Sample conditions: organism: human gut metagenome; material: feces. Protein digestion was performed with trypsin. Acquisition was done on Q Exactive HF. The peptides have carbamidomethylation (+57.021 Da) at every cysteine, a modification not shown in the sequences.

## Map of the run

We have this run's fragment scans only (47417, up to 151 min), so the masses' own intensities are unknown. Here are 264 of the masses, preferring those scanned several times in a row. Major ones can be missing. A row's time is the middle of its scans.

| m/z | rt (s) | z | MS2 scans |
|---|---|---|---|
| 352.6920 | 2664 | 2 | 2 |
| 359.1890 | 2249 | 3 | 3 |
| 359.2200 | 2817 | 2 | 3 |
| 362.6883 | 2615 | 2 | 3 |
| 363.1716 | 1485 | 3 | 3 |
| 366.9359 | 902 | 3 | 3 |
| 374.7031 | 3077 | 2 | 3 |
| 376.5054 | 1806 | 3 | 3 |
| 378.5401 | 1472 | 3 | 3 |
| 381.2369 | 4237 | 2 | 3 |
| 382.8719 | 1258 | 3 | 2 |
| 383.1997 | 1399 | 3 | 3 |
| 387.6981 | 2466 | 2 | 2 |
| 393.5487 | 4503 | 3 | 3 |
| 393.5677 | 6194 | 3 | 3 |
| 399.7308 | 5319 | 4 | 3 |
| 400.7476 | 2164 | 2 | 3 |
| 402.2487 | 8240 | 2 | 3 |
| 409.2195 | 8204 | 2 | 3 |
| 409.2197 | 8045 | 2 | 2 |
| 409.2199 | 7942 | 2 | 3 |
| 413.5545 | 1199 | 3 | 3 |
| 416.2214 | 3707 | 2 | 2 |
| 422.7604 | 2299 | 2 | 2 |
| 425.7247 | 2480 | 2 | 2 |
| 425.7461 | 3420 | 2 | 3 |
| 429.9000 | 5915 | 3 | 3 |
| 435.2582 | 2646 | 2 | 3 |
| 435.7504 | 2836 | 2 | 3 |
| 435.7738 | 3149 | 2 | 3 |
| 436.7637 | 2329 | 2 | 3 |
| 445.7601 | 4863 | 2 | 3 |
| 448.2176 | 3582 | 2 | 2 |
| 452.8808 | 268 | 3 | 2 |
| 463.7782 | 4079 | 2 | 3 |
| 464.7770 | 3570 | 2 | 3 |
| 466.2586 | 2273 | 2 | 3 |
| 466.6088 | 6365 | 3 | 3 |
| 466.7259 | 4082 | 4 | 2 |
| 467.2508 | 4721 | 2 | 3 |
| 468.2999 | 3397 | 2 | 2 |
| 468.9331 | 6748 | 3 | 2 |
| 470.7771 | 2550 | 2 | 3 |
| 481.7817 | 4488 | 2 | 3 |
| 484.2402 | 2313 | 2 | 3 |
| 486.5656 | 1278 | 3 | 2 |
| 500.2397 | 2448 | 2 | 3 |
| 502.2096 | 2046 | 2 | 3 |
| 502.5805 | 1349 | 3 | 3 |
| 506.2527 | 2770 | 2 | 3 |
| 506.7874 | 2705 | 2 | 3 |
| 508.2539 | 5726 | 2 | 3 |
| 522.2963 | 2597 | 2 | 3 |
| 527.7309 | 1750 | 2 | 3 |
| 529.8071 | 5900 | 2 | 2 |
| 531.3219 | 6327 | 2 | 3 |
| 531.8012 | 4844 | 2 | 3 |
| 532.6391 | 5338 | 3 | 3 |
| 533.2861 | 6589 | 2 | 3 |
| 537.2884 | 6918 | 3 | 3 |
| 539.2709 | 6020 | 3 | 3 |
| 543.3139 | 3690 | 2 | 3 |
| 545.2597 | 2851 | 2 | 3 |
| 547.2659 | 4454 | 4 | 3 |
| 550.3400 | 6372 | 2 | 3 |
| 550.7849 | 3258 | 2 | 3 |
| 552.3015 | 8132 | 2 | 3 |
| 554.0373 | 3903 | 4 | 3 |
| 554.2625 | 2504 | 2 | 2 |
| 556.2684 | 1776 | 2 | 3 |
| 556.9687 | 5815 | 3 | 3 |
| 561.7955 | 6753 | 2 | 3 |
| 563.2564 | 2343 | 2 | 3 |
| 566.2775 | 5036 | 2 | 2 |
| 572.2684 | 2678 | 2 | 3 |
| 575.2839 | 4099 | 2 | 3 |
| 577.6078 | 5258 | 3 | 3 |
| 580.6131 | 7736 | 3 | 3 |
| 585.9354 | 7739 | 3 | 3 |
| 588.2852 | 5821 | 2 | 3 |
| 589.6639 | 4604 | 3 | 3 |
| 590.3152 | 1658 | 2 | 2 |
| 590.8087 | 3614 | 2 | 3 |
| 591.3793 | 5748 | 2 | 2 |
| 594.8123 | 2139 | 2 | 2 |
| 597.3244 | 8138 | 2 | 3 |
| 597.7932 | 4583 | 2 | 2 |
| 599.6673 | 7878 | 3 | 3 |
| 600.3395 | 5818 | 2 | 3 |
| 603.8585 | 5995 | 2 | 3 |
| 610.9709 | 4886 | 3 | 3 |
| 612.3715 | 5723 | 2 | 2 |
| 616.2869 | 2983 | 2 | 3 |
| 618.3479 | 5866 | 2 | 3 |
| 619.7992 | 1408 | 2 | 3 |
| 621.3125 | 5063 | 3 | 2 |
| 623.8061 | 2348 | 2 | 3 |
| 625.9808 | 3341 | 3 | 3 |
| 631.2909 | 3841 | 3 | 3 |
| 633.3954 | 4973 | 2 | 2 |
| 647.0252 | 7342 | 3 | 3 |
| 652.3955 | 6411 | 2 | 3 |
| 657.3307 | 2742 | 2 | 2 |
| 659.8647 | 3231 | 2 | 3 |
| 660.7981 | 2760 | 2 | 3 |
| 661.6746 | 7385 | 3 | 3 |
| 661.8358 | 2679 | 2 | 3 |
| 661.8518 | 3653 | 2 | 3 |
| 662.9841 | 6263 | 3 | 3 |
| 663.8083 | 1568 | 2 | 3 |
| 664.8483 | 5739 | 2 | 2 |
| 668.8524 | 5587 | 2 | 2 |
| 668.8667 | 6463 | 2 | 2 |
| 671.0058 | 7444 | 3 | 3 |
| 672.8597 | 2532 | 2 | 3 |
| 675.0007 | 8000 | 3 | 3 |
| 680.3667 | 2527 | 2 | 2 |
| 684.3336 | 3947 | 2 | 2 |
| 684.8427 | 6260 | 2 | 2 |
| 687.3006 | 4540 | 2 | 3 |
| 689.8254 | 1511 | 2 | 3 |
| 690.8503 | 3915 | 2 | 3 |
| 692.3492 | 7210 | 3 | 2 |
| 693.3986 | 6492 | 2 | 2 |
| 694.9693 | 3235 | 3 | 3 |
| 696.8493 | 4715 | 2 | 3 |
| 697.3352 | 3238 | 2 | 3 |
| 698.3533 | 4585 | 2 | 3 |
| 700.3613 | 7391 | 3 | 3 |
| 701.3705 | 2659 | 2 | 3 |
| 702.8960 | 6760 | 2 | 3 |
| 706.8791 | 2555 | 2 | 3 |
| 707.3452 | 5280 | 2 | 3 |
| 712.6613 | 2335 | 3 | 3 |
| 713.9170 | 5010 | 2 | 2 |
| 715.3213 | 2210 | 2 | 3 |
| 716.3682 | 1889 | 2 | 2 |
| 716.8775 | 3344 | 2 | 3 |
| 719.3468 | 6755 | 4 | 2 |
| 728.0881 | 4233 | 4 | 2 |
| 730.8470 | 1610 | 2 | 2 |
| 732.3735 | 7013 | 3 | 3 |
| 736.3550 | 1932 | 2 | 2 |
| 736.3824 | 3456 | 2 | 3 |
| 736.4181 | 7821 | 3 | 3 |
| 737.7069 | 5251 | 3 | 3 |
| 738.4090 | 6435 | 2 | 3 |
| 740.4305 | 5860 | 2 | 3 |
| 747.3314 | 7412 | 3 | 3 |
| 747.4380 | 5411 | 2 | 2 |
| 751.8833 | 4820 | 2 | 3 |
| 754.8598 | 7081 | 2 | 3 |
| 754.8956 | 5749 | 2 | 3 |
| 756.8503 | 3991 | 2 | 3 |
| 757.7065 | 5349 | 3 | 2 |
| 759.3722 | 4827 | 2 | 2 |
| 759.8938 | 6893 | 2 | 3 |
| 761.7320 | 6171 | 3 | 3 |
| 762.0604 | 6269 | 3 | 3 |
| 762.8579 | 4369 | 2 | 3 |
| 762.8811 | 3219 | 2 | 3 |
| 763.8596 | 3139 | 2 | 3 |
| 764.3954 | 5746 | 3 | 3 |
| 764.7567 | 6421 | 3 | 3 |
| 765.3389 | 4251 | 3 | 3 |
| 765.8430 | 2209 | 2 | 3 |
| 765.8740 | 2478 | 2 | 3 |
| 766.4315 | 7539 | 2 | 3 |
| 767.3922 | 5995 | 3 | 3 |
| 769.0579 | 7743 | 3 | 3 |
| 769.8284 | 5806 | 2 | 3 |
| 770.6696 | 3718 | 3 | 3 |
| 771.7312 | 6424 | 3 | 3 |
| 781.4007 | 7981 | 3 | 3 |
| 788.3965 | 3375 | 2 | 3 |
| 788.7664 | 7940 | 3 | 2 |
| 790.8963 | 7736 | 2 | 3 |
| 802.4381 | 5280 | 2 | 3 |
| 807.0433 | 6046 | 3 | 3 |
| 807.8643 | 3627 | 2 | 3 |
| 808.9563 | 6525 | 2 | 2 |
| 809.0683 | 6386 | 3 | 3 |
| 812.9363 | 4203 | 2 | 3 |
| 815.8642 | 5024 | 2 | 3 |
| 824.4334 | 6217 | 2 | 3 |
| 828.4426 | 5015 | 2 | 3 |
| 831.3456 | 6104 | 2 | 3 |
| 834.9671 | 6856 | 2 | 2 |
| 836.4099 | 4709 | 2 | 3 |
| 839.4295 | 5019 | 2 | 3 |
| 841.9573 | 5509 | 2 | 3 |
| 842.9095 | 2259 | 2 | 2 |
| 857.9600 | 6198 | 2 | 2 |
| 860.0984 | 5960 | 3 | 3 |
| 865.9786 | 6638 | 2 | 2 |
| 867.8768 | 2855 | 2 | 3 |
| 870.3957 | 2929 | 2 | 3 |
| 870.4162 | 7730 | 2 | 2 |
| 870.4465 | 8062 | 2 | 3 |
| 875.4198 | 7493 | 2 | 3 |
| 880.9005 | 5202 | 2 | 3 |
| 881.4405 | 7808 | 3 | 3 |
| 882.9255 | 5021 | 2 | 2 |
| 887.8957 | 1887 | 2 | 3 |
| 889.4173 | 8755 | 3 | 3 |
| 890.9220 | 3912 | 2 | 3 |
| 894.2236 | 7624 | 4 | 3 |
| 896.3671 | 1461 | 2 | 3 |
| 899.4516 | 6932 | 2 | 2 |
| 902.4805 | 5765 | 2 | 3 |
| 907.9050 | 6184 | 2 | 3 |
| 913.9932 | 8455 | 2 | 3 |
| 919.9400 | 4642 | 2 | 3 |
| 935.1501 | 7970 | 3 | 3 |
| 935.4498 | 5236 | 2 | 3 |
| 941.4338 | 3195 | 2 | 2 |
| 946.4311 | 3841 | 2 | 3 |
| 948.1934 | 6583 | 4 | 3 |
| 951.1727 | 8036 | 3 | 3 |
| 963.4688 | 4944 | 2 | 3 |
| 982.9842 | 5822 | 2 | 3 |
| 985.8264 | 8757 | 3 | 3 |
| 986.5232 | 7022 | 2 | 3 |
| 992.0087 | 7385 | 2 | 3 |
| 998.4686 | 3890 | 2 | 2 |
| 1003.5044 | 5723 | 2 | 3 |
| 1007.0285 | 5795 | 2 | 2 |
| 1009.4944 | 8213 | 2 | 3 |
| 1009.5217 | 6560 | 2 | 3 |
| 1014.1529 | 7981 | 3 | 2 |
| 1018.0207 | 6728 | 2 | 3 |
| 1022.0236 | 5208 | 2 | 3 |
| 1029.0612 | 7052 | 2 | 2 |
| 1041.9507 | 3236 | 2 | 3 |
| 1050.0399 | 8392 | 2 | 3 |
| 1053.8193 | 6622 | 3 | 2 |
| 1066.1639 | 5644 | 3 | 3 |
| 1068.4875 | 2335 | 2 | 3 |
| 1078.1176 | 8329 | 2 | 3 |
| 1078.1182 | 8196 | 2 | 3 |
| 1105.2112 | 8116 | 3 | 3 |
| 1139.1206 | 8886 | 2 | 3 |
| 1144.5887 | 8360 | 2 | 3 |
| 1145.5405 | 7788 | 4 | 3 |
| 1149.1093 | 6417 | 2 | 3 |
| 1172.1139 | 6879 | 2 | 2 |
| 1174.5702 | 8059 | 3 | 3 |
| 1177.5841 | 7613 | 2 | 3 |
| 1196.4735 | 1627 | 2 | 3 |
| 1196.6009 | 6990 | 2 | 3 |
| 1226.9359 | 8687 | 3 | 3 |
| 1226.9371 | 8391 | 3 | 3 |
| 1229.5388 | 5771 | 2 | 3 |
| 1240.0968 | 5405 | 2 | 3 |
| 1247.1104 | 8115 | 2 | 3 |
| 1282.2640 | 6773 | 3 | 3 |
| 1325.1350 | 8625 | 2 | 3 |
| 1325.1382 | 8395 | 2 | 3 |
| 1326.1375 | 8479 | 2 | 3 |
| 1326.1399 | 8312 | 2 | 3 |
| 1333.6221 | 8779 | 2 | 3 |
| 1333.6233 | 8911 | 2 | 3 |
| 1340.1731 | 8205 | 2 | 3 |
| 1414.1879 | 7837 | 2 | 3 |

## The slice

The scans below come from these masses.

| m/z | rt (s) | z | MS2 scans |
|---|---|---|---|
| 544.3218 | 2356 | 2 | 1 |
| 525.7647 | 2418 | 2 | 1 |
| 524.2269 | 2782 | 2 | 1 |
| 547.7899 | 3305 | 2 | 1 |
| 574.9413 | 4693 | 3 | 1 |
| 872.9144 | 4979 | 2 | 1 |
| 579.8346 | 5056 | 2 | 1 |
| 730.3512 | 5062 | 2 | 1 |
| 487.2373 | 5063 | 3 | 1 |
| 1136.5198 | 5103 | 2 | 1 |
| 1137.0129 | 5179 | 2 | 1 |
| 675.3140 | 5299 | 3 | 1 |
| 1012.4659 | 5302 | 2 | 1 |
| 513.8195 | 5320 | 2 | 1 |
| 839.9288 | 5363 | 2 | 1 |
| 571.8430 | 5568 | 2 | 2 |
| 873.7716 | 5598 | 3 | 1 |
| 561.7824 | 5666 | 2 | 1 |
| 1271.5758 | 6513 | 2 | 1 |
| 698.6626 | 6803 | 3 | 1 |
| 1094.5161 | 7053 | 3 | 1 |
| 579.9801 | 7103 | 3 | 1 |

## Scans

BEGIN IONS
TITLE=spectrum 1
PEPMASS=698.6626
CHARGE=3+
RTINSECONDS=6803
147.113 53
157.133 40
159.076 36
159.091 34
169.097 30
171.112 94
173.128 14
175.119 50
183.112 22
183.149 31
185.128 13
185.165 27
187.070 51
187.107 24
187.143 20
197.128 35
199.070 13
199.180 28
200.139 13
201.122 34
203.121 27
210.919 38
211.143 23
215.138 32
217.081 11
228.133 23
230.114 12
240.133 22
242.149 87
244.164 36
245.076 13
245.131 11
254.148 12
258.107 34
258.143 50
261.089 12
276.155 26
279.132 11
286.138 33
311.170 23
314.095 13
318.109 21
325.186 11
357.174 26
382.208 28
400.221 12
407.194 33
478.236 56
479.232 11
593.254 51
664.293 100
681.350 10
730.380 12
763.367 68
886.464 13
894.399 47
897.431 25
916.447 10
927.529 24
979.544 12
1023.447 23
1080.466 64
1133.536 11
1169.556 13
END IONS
ID: VAAISAADESVGEMVADAMEK (very high)
Explained peaks: {"147.113": "y1", "157.133": "int AI-CO", "159.076": "int SA", "169.097": "int SV-H2O", "171.112": "b2", "173.128": "int IS-CO", "183.112": "int IS-H2O", "185.128": "int AI", "187.070": "int AD", "187.107": "int SV", "199.070": "int ES-H2O", "201.122": "int IS", "217.081": "int ES", "230.114": "int SAA", "242.149": "b3", "245.076": "int DE", "258.107": "int AAD", "258.143": "y2-H2O", "261.089": "int EM", "276.155": "y2", "286.138": "int VGE", "318.109": "int GEM", "357.174": "int VADA", "407.194": "y3", "478.236": "y4", "593.254": "y5", "664.293": "y6", "681.350": "b8-H2O", "763.367": "y7", "894.399": "y8", "897.431": "b10-H2O", "1023.447": "y9", "1080.466": "y10"}

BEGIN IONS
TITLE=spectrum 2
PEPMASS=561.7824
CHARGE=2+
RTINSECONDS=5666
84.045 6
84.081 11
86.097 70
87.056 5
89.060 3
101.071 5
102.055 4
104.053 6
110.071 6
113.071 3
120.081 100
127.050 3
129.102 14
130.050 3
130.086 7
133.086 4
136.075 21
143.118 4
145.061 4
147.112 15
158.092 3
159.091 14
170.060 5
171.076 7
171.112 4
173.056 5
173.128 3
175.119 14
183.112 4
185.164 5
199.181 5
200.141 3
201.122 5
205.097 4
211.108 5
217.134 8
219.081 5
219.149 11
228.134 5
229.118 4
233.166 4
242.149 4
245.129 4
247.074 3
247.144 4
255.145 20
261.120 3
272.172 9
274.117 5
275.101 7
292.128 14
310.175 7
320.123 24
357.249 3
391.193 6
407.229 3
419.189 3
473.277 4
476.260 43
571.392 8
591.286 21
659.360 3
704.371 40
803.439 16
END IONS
ID: N(deam)GFVLDGFPR (very high)
Explained peaks: {"86.097": "Imm-L/I", "120.081": "Imm-F", "145.061": "a2", "158.092": "y1-NH3", "173.056": "b2", "175.119": "y1", "201.122": "int LD-CO", "205.097": "int GF", "217.134": "int FP-CO", "219.149": "int FV-CO", "229.118": "int LD", "245.129": "int FP", "247.144": "int FV", "255.145": "y2-NH3", "272.172": "y2", "292.128": "a3", "320.123": "b3", "391.193": "a4", "419.189": "b4", "476.260": "y4", "591.286": "y5", "704.371": "y6", "803.439": "y7"}

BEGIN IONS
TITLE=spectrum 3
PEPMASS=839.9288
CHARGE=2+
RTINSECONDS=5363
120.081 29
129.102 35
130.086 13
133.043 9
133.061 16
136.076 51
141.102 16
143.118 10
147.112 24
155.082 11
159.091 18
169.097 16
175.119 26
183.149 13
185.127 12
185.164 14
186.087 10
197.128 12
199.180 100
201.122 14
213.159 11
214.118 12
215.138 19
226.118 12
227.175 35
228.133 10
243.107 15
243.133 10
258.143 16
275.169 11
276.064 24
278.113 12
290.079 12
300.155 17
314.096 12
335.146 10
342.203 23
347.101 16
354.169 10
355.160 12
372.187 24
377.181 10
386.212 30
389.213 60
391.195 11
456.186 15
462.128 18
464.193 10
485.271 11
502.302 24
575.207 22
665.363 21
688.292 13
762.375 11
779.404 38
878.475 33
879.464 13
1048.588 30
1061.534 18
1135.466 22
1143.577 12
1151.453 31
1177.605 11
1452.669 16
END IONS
ID: IIDCEGLVNYINQK (very high)
Explained peaks: {"129.102": "y1-H2O", "130.086": "y1-NH3", "133.043": "Imm-C(cam)", "136.076": "Imm-Y", "147.112": "y1", "185.164": "int LV-CO", "199.180": "a2", "213.159": "int LV", "214.118": "int VN", "227.175": "b2", "228.133": "int IN", "243.107": "int NQ", "258.143": "y2-NH3", "275.169": "y2", "276.064": "int DC", "278.113": "int NY", "290.079": "int CE", "300.155": "int EGL", "342.203": "b3", "347.101": "int CEG", "372.187": "y3-NH3", "377.181": "int VNY", "389.213": "y3", "391.195": "int NYI", "462.128": "int DCEG", "485.271": "y4-NH3", "502.302": "y4", "665.363": "y5", "688.292": "b6", "762.375": "y6-NH3", "779.404": "y6", "878.475": "y7", "1048.588": "y9", "1177.605": "y10", "1452.669": "y12"}

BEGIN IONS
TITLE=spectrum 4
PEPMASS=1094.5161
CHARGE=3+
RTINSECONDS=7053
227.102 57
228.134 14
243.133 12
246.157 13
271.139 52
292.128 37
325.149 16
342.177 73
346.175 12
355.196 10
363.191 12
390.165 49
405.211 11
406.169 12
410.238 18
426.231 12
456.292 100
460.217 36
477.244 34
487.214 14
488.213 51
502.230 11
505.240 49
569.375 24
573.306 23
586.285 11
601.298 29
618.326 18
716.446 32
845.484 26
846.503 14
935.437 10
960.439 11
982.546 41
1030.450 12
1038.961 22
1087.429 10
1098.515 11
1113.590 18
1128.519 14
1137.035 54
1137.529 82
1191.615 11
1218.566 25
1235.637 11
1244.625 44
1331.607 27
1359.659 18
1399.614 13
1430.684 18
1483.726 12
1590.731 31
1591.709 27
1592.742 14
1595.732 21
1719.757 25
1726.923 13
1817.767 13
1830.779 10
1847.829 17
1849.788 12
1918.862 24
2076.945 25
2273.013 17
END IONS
ID: NVGAYIPEYPVGTAQECADMMHEFLPIAR via the M+2 peak (very high)
Explained peaks: {"227.102": "int PE", "228.134": "int VGA", "246.157": "y2", "271.139": "b3", "292.128": "int GAY", "325.149": "b4-NH3", "342.177": "b4", "355.196": "int PVGT", "390.165": "int PEY", "405.211": "int GAYI", "426.231": "int PVGTA", "456.292": "y4", "477.244": "a5", "488.213": "b5-NH3", "505.240": "b5", "569.375": "y5", "586.285": "int PEYPV", "601.298": "b6-NH3", "618.326": "b6", "716.446": "y6", "845.484": "y7", "982.546": "y8", "1030.450": "y18-NH3^2", "1038.961": "y18^2", "1113.590": "y9", "1128.519": "y20-NH3^2", "1137.035": "y20^2", "1137.529": "y20^2 M+1", "1218.566": "y21^2", "1244.625": "y10", "1331.607": "y23^2", "1359.659": "y11", "1430.684": "y12", "1590.731": "y13", "1719.757": "y14", "1830.779": "y15-NH3", "1847.829": "y15", "1918.862": "y16", "2076.945": "y18", "2273.013": "y20"}

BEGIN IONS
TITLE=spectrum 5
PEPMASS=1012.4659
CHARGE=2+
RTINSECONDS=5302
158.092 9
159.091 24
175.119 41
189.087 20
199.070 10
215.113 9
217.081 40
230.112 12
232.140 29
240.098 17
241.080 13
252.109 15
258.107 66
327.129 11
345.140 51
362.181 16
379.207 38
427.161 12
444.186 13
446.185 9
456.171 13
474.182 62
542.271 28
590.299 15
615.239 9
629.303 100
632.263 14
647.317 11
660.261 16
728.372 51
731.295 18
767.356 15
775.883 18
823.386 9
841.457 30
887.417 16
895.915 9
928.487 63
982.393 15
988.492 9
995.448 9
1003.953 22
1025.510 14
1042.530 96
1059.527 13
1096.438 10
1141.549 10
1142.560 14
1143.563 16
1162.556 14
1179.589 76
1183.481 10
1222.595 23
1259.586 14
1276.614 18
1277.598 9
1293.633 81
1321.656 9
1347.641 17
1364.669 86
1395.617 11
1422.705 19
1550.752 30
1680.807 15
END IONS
ID: SEQEWANHNSLVSYFGR (very high)
Explained peaks: {"158.092": "y1-NH3", "159.091": "Imm-W", "175.119": "y1", "189.087": "a2", "199.070": "b2-H2O", "215.113": "y2-NH3", "217.081": "b2", "230.112": "int EQ-CO", "232.140": "y2", "240.098": "int EQ-H2O", "252.109": "int NH", "258.107": "int EQ", "327.129": "b3-H2O", "345.140": "b3", "362.181": "y3-NH3", "379.207": "y3", "444.186": "int QEW", "446.185": "a4", "456.171": "b4-H2O", "474.182": "b4", "542.271": "y4", "590.299": "y10^2", "629.303": "y5", "632.263": "a5", "647.317": "y11^2", "660.261": "b5", "728.372": "y6", "731.295": "b6", "775.883": "y13^2", "841.457": "y7", "895.915": "y15-NH3^2", "928.487": "y8", "982.393": "b8", "1003.953": "parent-NH3^2", "1025.510": "y9-NH3", "1042.530": "y9", "1096.438": "b9", "1162.556": "y10-NH3", "1179.589": "y10", "1183.481": "b10", "1276.614": "y11-NH3", "1293.633": "y11", "1347.641": "y12-NH3", "1364.669": "y12", "1395.617": "b12", "1550.752": "y13"}

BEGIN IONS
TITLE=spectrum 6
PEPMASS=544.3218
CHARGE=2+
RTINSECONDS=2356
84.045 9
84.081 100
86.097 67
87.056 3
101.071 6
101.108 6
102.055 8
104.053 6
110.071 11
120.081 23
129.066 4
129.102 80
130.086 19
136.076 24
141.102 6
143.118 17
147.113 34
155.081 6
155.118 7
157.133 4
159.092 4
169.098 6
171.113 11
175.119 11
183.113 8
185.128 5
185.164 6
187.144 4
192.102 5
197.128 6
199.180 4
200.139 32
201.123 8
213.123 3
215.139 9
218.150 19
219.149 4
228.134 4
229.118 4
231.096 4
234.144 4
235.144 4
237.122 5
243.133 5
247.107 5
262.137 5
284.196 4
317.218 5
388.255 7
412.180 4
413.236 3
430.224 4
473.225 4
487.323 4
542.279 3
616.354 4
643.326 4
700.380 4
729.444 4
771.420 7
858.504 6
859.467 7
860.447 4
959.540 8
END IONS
ID: KTELEVAVAK (very high)
Explained peaks: {"84.045": "Imm-E-H2O", "84.081": "Imm-K-NH3", "86.097": "Imm-L/I", "101.108": "a1", "102.055": "Imm-E", "129.102": "y1-H2O", "130.086": "y1-NH3", "147.113": "y1", "200.139": "y2-H2O", "201.123": "y2-NH3", "213.123": "b2-NH3", "218.150": "y2", "317.218": "y3", "388.255": "y4", "413.236": "int LEVA", "473.225": "int TELE", "487.323": "y5", "700.380": "b6", "729.444": "y7", "771.420": "b7", "959.540": "y9"}

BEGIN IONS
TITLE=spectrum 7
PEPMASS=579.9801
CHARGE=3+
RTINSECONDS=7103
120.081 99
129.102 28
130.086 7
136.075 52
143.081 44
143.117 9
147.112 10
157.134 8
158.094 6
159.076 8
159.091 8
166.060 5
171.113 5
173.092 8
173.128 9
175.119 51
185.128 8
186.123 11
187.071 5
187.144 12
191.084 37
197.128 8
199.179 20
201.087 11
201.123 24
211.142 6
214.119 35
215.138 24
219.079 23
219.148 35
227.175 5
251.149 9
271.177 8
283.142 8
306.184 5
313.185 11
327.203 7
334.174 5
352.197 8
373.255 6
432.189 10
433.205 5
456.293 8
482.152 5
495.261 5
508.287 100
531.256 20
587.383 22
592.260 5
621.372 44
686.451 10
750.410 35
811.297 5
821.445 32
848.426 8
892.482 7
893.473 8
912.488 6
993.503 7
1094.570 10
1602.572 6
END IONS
ID: SMVNVITTAAELGYLR (very high)
Explained peaks: {"136.075": "Imm-Y", "143.081": "int AA", "143.117": "int LG-CO", "158.094": "y1-NH3", "171.113": "int LG", "173.092": "int TA", "175.119": "y1", "186.123": "int VN-CO", "187.144": "int IT-CO", "191.084": "a2", "197.128": "int IT-H2O", "201.087": "int AE", "214.119": "int VN", "215.138": "int IT", "219.079": "b2", "271.177": "y2-NH3", "313.185": "int VNV", "327.203": "int NVI", "334.174": "int LGY", "432.189": "b4", "508.287": "y4", "531.256": "b5", "621.372": "y5", "750.410": "y6", "821.445": "y7", "892.482": "y8", "1094.570": "y10"}

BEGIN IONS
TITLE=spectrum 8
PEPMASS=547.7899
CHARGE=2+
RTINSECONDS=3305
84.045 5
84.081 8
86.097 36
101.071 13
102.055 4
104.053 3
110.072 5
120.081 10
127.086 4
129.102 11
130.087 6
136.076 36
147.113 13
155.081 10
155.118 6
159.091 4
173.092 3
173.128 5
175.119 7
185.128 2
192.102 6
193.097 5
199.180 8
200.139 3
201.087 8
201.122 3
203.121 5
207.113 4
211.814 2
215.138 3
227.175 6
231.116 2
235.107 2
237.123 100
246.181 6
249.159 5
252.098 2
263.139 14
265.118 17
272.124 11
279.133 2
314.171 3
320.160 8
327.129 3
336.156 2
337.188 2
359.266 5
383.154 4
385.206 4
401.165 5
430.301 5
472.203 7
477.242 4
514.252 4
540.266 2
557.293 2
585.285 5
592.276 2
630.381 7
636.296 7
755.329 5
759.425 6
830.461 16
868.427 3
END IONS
ID: TYAEAEALVK (very high)
Explained peaks: {"84.045": "Imm-E-H2O", "84.081": "Imm-K-NH3", "86.097": "Imm-L/I", "102.055": "Imm-E", "129.102": "y1-H2O", "130.087": "y1-NH3", "136.076": "Imm-Y", "147.113": "y1", "173.092": "int AE-CO", "185.128": "int AL", "201.087": "int AE", "207.113": "int YA-CO", "235.107": "int YA", "237.123": "a2", "246.181": "y2", "265.118": "b2", "272.124": "int AEA", "314.171": "int EAL", "336.156": "b3", "359.266": "y3", "385.206": "int AEAL", "401.165": "int AEAE", "430.301": "y4", "630.381": "y6", "759.425": "y7", "830.461": "y8"}

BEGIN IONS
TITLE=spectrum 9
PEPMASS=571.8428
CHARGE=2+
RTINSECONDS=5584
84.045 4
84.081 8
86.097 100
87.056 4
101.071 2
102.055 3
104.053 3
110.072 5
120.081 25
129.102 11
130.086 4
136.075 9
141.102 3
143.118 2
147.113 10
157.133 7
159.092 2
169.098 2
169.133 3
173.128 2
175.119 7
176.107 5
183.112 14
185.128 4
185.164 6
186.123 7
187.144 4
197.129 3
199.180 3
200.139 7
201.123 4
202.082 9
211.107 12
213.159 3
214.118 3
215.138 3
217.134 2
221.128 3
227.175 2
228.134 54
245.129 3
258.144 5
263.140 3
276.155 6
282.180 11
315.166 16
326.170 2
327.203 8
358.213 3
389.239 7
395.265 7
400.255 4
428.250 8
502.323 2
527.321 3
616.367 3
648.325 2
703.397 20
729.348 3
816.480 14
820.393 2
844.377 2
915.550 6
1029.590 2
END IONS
ID: LNVISNLLEK (very high)
Explained peaks: {"84.045": "Imm-E-H2O", "84.081": "Imm-K-NH3", "86.097": "Imm-L/I", "87.056": "Imm-N", "102.055": "Imm-E", "129.102": "y1-H2O", "130.086": "y1-NH3", "147.113": "y1", "173.128": "int IS-CO", "183.112": "int IS-H2O", "185.164": "int VI-CO", "186.123": "int NV-CO", "199.180": "int LL-CO", "200.139": "a2", "201.123": "int IS", "202.082": "int SN", "211.107": "b2-NH3", "213.159": "int VI", "214.118": "int NV", "227.175": "int LL", "228.134": "b2", "258.144": "y2-H2O", "276.155": "y2", "315.166": "int ISN", "327.203": "b3", "389.239": "y3", "428.250": "int ISNL", "502.323": "y4", "527.321": "b5", "616.367": "y5", "703.397": "y6", "816.480": "y7", "915.550": "y8", "1029.590": "y9"}

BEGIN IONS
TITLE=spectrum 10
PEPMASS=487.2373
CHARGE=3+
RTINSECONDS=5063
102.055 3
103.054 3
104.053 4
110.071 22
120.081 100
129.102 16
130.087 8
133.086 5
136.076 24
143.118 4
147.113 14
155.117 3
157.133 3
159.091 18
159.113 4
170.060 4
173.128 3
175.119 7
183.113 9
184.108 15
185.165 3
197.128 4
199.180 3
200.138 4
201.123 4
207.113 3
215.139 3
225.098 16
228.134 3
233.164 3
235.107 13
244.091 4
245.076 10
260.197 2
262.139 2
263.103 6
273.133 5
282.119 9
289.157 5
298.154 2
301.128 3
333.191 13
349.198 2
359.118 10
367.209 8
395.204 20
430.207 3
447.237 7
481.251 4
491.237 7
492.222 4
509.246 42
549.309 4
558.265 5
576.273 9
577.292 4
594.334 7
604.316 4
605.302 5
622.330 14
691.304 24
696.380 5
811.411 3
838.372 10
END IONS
ID: HSGINLFDENWK (very high)
Explained peaks: {"102.055": "Imm-E", "110.071": "Imm-H", "120.081": "Imm-F", "129.102": "y1-H2O", "130.087": "y1-NH3", "147.113": "y1", "159.091": "Imm-W", "200.138": "int IN-CO", "225.098": "b2", "228.134": "int IN", "235.107": "int FD-CO", "244.091": "int EN", "245.076": "int DE", "263.103": "int FD", "273.133": "int NW-CO", "282.119": "b3", "301.128": "int NW", "333.191": "y2", "359.118": "int DEN", "367.209": "a4", "395.204": "b4", "430.207": "y3-NH3", "447.237": "y3", "481.251": "a5", "491.237": "b5-H2O", "492.222": "b5-NH3", "509.246": "b5", "558.265": "y4-H2O", "576.273": "y4", "594.334": "a6", "604.316": "b6-H2O", "605.302": "b6-NH3", "622.330": "b6", "691.304": "y5", "838.372": "y6"}

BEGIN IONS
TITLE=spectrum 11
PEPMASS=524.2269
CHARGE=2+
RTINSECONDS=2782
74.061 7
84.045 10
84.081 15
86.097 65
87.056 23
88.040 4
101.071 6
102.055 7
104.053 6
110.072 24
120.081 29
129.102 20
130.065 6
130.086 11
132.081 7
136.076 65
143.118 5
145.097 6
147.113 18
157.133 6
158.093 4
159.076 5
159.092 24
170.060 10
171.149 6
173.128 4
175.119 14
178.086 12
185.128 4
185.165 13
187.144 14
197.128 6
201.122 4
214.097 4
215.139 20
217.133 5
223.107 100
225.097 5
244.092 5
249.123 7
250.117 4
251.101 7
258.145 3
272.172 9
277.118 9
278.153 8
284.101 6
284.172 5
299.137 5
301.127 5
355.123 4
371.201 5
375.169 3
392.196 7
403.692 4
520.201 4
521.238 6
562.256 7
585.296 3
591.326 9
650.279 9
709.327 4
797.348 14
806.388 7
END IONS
ID: SYFEENMK (very high)
Explained peaks: {"84.045": "Imm-E-H2O", "84.081": "Imm-K-NH3", "87.056": "Imm-N", "102.055": "Imm-E", "104.053": "Imm-M", "120.081": "Imm-F", "129.102": "y1-H2O", "130.086": "y1-NH3", "136.076": "Imm-Y", "147.113": "y1", "223.107": "a2", "251.101": "b2", "278.153": "y2", "375.169": "y3-NH3", "392.196": "y3", "520.201": "int FEEN", "521.238": "y4", "650.279": "y5", "797.348": "y6"}

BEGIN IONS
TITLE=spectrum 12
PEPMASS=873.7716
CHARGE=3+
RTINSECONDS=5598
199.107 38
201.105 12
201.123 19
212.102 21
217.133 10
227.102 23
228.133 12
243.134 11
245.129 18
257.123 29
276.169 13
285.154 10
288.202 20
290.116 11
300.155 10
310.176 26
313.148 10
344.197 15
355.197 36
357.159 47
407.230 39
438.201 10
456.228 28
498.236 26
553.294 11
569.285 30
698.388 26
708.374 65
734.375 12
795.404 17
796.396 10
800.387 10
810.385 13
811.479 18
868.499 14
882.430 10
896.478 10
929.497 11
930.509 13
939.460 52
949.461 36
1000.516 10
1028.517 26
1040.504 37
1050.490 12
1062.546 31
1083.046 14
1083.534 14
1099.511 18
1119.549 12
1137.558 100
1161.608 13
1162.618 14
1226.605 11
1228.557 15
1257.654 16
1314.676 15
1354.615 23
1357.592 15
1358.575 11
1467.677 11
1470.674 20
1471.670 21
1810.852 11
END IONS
ID: AANPTPEKPFVLGCPTGSSPLGMYK (very high)
Explained peaks: {"257.123": "b3", "310.176": "y2", "313.148": "int NPT", "344.197": "int PFV", "355.197": "int PEK", "438.201": "b5-NH3", "498.236": "y4", "553.294": "int PTPEK", "569.285": "y11^2", "698.388": "int PEKPFV", "708.374": "y6", "795.404": "y7", "882.430": "y8", "939.460": "y9", "1040.504": "y10", "1083.046": "y20^2", "1119.549": "y11-H2O", "1137.558": "y11", "1354.615": "y13", "1467.677": "y14"}

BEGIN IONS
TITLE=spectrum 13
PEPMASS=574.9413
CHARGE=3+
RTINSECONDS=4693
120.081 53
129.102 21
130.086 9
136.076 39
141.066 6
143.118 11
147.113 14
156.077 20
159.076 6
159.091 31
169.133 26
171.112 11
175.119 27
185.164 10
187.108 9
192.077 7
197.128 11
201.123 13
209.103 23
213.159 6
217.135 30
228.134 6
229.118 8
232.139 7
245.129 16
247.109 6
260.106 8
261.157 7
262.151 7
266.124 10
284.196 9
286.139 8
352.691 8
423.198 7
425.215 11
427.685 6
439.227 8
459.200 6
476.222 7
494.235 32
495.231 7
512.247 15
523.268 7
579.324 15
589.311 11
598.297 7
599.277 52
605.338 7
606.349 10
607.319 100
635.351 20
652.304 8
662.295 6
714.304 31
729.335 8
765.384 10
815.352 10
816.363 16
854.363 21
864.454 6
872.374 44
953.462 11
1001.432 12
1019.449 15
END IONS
ID: AHGIDLPFGTDSSYSR (very high)
Explained peaks: {"120.081": "Imm-F", "136.076": "Imm-Y", "141.066": "int GT-H2O", "143.118": "int GI-CO", "159.076": "int GT", "171.112": "int GI", "175.119": "y1", "201.123": "int ID-CO", "209.103": "b2", "217.135": "int PF-CO", "229.118": "int ID", "245.129": "int PF", "262.151": "y2", "266.124": "b3", "286.139": "int GID", "352.691": "b7^2", "423.198": "int HGID", "425.215": "y3", "427.685": "y8-H2O^2", "476.222": "b5-H2O", "494.235": "b5", "512.247": "y4", "579.324": "a6", "589.311": "b6-H2O", "599.277": "y5", "607.319": "b6", "714.304": "y6", "815.352": "y7", "854.363": "y8-H2O", "872.374": "y8", "1001.432": "y9-H2O", "1019.449": "y9"}

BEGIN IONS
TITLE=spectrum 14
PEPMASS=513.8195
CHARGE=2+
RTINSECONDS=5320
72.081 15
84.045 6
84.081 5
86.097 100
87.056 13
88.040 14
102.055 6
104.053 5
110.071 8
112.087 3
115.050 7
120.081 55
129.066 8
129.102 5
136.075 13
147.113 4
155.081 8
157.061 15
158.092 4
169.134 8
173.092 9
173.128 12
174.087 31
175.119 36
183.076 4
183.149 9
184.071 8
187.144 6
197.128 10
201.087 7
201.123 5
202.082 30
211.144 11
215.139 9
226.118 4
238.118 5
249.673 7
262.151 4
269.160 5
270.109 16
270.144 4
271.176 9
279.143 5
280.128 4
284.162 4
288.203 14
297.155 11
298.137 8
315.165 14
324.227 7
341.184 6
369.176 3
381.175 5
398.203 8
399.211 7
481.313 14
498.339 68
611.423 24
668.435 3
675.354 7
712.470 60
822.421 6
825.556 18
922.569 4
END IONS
ID: NSLTLPILR (very high)
Explained peaks: {"86.097": "Imm-L/I", "87.056": "a1", "112.087": "Imm-R-NH3", "158.092": "y1-NH3", "173.128": "int SL-CO", "174.087": "a2", "175.119": "y1", "183.149": "int LP-CO", "184.071": "b2-H2O", "187.144": "int LT-CO", "197.128": "int LT-H2O", "201.123": "int SL", "202.082": "b2", "211.144": "int LP", "215.139": "int LT", "249.673": "y4^2", "271.176": "y2-NH3", "288.203": "y2", "297.155": "b3-H2O", "298.137": "b3-NH3", "315.165": "b3", "324.227": "int LPI", "398.203": "b4-H2O", "481.313": "y4-NH3", "498.339": "y4", "611.423": "y5", "712.470": "y6", "825.556": "y7"}

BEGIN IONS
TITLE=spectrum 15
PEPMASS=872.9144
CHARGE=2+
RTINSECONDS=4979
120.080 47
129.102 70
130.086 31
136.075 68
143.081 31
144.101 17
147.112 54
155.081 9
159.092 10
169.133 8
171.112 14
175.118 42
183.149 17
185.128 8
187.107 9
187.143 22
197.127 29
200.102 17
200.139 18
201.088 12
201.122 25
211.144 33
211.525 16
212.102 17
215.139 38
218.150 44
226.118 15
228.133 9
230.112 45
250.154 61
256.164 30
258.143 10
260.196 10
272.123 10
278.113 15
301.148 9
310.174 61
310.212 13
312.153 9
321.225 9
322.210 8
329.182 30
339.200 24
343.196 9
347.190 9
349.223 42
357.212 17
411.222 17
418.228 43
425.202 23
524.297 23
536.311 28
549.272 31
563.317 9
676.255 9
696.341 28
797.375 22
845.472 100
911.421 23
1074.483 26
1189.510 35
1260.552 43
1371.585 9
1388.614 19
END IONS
ID: AALTQADYNTFMAEAK (very high)
Explained peaks: {"120.080": "Imm-F", "129.102": "y1-H2O", "130.086": "y1-NH3", "136.075": "Imm-Y", "143.081": "b2", "147.112": "y1", "185.128": "int AL", "187.143": "int LT-CO", "197.127": "int LT-H2O", "200.102": "int QA", "200.139": "y2-H2O", "201.088": "int AE", "201.122": "y2-NH3", "212.102": "int TQ-H2O", "215.139": "int LT", "218.150": "y2", "230.112": "int TQ", "256.164": "b3", "272.123": "int AEA", "278.113": "int YN", "301.148": "int TQA", "329.182": "y3-H2O", "339.200": "b4-H2O", "343.196": "int LTQ", "347.190": "y3", "357.212": "b4", "418.228": "y4", "549.272": "y5", "696.341": "y6", "797.375": "y7", "911.421": "y8", "1074.483": "y9", "1189.510": "y10", "1260.552": "y11", "1371.585": "y12-NH3", "1388.614": "y12"}

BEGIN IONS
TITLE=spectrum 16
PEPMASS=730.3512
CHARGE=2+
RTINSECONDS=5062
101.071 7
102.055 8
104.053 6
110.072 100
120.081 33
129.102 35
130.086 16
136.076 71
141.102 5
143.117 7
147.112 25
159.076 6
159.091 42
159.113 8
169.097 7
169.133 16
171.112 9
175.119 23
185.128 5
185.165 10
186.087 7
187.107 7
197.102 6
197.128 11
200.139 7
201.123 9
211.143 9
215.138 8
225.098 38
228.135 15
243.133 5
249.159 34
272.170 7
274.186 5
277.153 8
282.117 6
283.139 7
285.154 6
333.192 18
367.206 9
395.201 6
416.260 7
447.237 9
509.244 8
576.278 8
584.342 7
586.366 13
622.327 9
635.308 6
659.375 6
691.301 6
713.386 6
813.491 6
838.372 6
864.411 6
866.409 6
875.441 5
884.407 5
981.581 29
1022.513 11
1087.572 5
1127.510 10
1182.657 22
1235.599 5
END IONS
Same neutral mass as scan 10, in a different charge state and at about the same time. Recurring here: scan 10's b5, b6, y1, y2, y3, y4, y5 and y6.
ID: HSGINLFDENWK (very high)
Explained peaks: {"102.055": "Imm-E", "110.072": "Imm-H", "120.081": "Imm-F", "129.102": "y1-H2O", "130.086": "y1-NH3", "143.117": "int GI-CO", "147.112": "y1", "159.091": "Imm-W", "171.112": "int GI", "197.102": "a2", "200.139": "int IN-CO", "225.098": "b2", "228.135": "int IN", "282.117": "b3", "285.154": "int GIN", "333.192": "y2", "367.206": "a4", "395.201": "b4", "447.237": "y3", "509.244": "b5", "576.278": "y4", "622.327": "b6", "691.301": "y5", "838.372": "y6", "866.409": "b8-H2O", "1127.510": "b10", "1235.599": "y10"}

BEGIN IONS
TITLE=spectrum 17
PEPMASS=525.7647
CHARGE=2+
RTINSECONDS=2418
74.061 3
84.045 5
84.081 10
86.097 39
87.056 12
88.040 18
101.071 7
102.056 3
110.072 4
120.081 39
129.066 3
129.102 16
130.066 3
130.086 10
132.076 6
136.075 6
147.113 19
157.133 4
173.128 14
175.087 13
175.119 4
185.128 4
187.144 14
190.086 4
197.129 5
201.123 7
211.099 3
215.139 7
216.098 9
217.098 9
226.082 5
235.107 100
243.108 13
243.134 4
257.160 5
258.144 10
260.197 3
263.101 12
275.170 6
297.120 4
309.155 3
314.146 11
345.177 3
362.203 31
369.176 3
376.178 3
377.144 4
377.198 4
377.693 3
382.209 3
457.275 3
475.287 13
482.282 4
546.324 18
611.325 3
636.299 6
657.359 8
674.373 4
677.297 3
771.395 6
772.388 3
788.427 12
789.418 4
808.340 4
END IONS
ID: DFNQALSQK (very high)
Explained peaks: {"84.045": "Imm-Q-NH3", "84.081": "Imm-K-NH3", "86.097": "Imm-L/I", "87.056": "Imm-N", "88.040": "a1", "101.071": "Imm-Q", "120.081": "Imm-F", "129.102": "y1-H2O", "130.086": "y1-NH3", "147.113": "y1", "157.133": "int AL-CO", "173.128": "int LS-CO", "185.128": "int AL", "201.123": "int LS", "216.098": "int SQ", "235.107": "a2", "243.108": "int NQ", "257.160": "y2-H2O", "258.144": "y2-NH3", "263.101": "b2", "275.170": "y2", "314.146": "int NQA", "345.177": "y3-NH3", "362.203": "y3", "377.144": "b3", "457.275": "y4-H2O", "475.287": "y4", "546.324": "y5", "657.359": "y6-NH3", "771.395": "y7-NH3", "788.427": "y7"}

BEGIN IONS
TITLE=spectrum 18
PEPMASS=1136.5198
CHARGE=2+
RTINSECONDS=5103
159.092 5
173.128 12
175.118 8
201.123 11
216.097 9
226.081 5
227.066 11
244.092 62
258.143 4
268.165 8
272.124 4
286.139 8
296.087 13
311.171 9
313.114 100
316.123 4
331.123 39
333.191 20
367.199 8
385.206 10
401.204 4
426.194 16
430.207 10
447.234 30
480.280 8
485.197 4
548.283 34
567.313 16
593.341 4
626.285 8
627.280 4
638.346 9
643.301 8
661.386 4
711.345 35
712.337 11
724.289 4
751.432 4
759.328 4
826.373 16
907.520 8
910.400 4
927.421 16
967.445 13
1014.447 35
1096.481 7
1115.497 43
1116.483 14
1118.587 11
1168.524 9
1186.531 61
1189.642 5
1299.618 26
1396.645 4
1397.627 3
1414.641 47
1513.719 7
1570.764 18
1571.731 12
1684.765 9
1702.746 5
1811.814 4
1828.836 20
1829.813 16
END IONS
ID: DQSIGSNGVDIATSTDYTNWK (very high)
Explained peaks: {"159.092": "Imm-W", "173.128": "int SI-CO", "201.123": "int SI", "216.097": "a2", "226.081": "b2-H2O", "227.066": "b2-NH3", "244.092": "b2", "258.143": "int SIG", "272.124": "int GVD", "313.114": "b3-H2O", "316.123": "int GSNG", "331.123": "b3", "333.191": "y2", "385.206": "int GVDI", "401.204": "int DIAT", "426.194": "b4-H2O", "430.207": "y3-NH3", "447.234": "y3", "548.283": "y4", "711.345": "y5", "759.328": "b8", "826.373": "y6", "910.400": "y7-NH3", "927.421": "y7", "1014.447": "y8", "1115.497": "y9", "1168.524": "y10-H2O", "1186.531": "y10", "1299.618": "y11", "1396.645": "y12-H2O", "1397.627": "y12-NH3", "1414.641": "y12", "1513.719": "y13", "1684.765": "y15", "1811.814": "y17-NH3", "1828.836": "y17"}

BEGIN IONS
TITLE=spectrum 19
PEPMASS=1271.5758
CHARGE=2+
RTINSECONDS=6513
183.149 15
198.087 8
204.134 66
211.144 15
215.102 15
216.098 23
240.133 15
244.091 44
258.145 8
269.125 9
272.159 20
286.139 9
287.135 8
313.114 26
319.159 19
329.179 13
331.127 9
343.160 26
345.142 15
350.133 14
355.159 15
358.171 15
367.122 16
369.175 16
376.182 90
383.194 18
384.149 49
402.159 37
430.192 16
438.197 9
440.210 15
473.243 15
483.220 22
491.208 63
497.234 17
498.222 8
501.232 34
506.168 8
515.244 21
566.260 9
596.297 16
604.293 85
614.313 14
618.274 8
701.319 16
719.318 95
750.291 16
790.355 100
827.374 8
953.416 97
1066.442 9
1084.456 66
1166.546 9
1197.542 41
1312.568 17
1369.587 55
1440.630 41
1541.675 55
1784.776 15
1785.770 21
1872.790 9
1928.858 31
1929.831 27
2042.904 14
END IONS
ID: VDQSALGSGWTAGDIMYADLDGDGK (very high)
Explained peaks: {"198.087": "int QS-H2O", "204.134": "y2", "215.102": "b2", "216.098": "int QS", "240.133": "int LGS-H2O", "244.091": "int DQ", "258.145": "int LGS", "269.125": "int QSA-H2O", "272.159": "int SAL", "286.139": "int GDI", "287.135": "int QSA", "319.159": "y3", "329.179": "int SALG", "343.160": "b3", "345.142": "int TAGD", "350.133": "int YAD", "358.171": "y4-H2O", "376.182": "y4", "402.159": "int DQSA", "430.192": "b4", "483.220": "b5-H2O", "491.208": "y5", "501.232": "b5", "596.297": "b6-H2O", "604.293": "y6", "614.313": "b6", "719.318": "y7", "790.355": "y8", "953.416": "y9", "1066.442": "y10-H2O", "1084.456": "y10", "1197.542": "y11", "1312.568": "y12", "1369.587": "y13", "1440.630": "y14", "1541.675": "y15", "1784.776": "y17", "1785.770": "y17 M+1"}

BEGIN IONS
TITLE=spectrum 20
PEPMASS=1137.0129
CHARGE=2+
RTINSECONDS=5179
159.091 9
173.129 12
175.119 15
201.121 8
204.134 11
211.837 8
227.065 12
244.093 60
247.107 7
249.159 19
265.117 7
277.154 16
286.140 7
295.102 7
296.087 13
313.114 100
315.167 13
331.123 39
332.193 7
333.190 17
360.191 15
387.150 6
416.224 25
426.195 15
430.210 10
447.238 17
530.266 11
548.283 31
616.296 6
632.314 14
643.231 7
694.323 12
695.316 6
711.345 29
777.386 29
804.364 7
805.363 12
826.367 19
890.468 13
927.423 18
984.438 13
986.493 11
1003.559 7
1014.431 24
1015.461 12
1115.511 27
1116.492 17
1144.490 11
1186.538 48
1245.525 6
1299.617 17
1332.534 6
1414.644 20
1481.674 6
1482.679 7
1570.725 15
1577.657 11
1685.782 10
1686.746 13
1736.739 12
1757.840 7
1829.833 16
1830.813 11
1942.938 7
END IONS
Against scan 18, this peptide measures about 0.99 Da heavier. Shared peaks include that scan's y4, y5, y6, y7, y9, y10, y11 and y12. Moved by the same mass: that scan's y15 to 1685.782, y17 to 1829.833.
ID: DQSIGSN(deam)GVDIATSTDYTNWK (very high)
Explained peaks: {"159.091": "Imm-W", "227.065": "b2-NH3", "244.093": "b2", "247.107": "int YT-H2O", "265.117": "int YT", "313.114": "b3-H2O", "331.123": "b3", "333.190": "y2", "387.150": "int N(deam)GVD", "426.195": "b4-H2O", "430.210": "y3-NH3", "447.238": "y3", "530.266": "y4-H2O", "548.283": "y4", "694.323": "y5-NH3", "711.345": "y5", "826.367": "y6", "927.423": "y7", "1015.461": "y19^2", "1115.511": "y9", "1186.538": "y10", "1299.617": "y11", "1414.644": "y12", "1570.725": "y14", "1685.782": "y15", "1829.833": "y17", "1942.938": "y18"}

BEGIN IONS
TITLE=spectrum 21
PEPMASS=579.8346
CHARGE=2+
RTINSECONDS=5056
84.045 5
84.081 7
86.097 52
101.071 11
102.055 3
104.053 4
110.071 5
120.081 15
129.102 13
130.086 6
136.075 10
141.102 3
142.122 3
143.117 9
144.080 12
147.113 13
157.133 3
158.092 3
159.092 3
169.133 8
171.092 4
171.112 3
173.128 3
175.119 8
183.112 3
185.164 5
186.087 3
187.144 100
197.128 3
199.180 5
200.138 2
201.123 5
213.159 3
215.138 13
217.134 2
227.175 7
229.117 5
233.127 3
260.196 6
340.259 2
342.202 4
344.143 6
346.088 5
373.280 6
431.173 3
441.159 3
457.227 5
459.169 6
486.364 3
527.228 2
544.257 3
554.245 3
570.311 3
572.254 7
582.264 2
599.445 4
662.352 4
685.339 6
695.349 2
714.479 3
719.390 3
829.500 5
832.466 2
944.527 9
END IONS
ID: TVEDVLEILK (very high)
Explained peaks: {"84.045": "Imm-E-H2O", "84.081": "Imm-K-NH3", "86.097": "Imm-L/I", "102.055": "Imm-E", "129.102": "y1-H2O", "130.086": "y1-NH3", "147.113": "y1", "173.128": "a2", "183.112": "b2-H2O", "201.123": "b2", "260.196": "y2", "342.202": "int VLE", "344.143": "int VED", "373.280": "y3", "457.227": "int EDVL", "544.257": "b5", "714.479": "y6", "829.500": "y7"}

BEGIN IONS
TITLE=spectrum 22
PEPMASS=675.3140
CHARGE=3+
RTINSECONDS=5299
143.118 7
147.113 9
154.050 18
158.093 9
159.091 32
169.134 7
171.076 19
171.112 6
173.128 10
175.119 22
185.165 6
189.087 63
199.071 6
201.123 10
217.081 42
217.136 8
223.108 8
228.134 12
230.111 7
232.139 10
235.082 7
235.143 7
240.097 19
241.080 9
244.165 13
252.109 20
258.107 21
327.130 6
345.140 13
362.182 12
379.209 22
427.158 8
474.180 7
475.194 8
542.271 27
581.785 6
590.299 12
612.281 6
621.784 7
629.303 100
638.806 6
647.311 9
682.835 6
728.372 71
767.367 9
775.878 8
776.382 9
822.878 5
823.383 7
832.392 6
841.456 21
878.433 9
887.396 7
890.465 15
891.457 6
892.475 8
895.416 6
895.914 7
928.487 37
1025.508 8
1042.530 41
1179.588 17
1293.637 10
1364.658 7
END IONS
The same neutral mass as scan 5, in a different charge state and at about the same time. Recurring here: that scan's y7, y8, y9, y10, y10^2, y11, y12 and y13^2.
ID: SEQEWANHNSLVSYFGR (very high)
Explained peaks: {"158.093": "y1-NH3", "159.091": "Imm-W", "173.128": "int SL-CO", "175.119": "y1", "189.087": "a2", "199.071": "b2-H2O", "201.123": "int SL", "217.081": "b2", "230.111": "int EQ-CO", "232.139": "y2", "240.097": "int EQ-H2O", "252.109": "int NH", "258.107": "int EQ", "327.130": "b3-H2O", "345.140": "b3", "362.182": "y3-NH3", "379.209": "y3", "474.180": "b4", "542.271": "y4", "581.785": "y10-NH3^2", "590.299": "y10^2", "612.281": "y5-NH3", "629.303": "y5", "638.806": "y11-NH3^2", "682.835": "y12^2", "728.372": "y6", "767.367": "y13-NH3^2", "775.878": "y13^2", "776.382": "y13^2 M+1", "841.456": "y7", "895.416": "y15-H2O^2", "895.914": "y15-NH3^2", "928.487": "y8", "1025.508": "y9-NH3", "1042.530": "y9", "1179.588": "y10", "1293.637": "y11", "1364.658": "y12"}

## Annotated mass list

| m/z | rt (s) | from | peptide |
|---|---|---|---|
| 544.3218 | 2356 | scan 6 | KTELEVAVAK |
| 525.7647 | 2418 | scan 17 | DFNQALSQK |
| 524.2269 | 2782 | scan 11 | SYFEENMK |
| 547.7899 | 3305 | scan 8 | TYAEAEALVK |
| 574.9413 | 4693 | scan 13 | AHGIDLPFGTDSSYSR |
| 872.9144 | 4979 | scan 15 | AALTQADYNTFMAEAK |
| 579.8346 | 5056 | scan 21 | TVEDVLEILK |
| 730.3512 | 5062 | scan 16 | HSGINLFDENWK |
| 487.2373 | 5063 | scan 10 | HSGINLFDENWK |
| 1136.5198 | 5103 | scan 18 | DQSIGSNGVDIATSTDYTNWK |
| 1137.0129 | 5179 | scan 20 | DQSIGSN(deam)GVDIATSTDYTNWK |
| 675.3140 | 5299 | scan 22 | SEQEWANHNSLVSYFGR |
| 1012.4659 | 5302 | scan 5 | SEQEWANHNSLVSYFGR |
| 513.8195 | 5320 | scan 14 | NSLTLPILR |
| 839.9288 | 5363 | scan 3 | IIDCEGLVNYINQK |
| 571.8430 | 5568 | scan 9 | LNVISNLLEK |
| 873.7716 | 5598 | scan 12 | AANPTPEKPFVLGCPTGSSPLGMYK |
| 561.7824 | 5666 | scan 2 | N(deam)GFVLDGFPR |
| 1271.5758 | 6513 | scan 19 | VDQSALGSGWTAGDIMYADLDGDGK |
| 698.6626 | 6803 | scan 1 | VAAISAADESVGEMVADAMEK |
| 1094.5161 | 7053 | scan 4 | NVGAYIPEYPVGTAQECADMMHEFLPIAR via the M+2 peak |
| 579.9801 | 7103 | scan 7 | SMVNVITTAAELGYLR |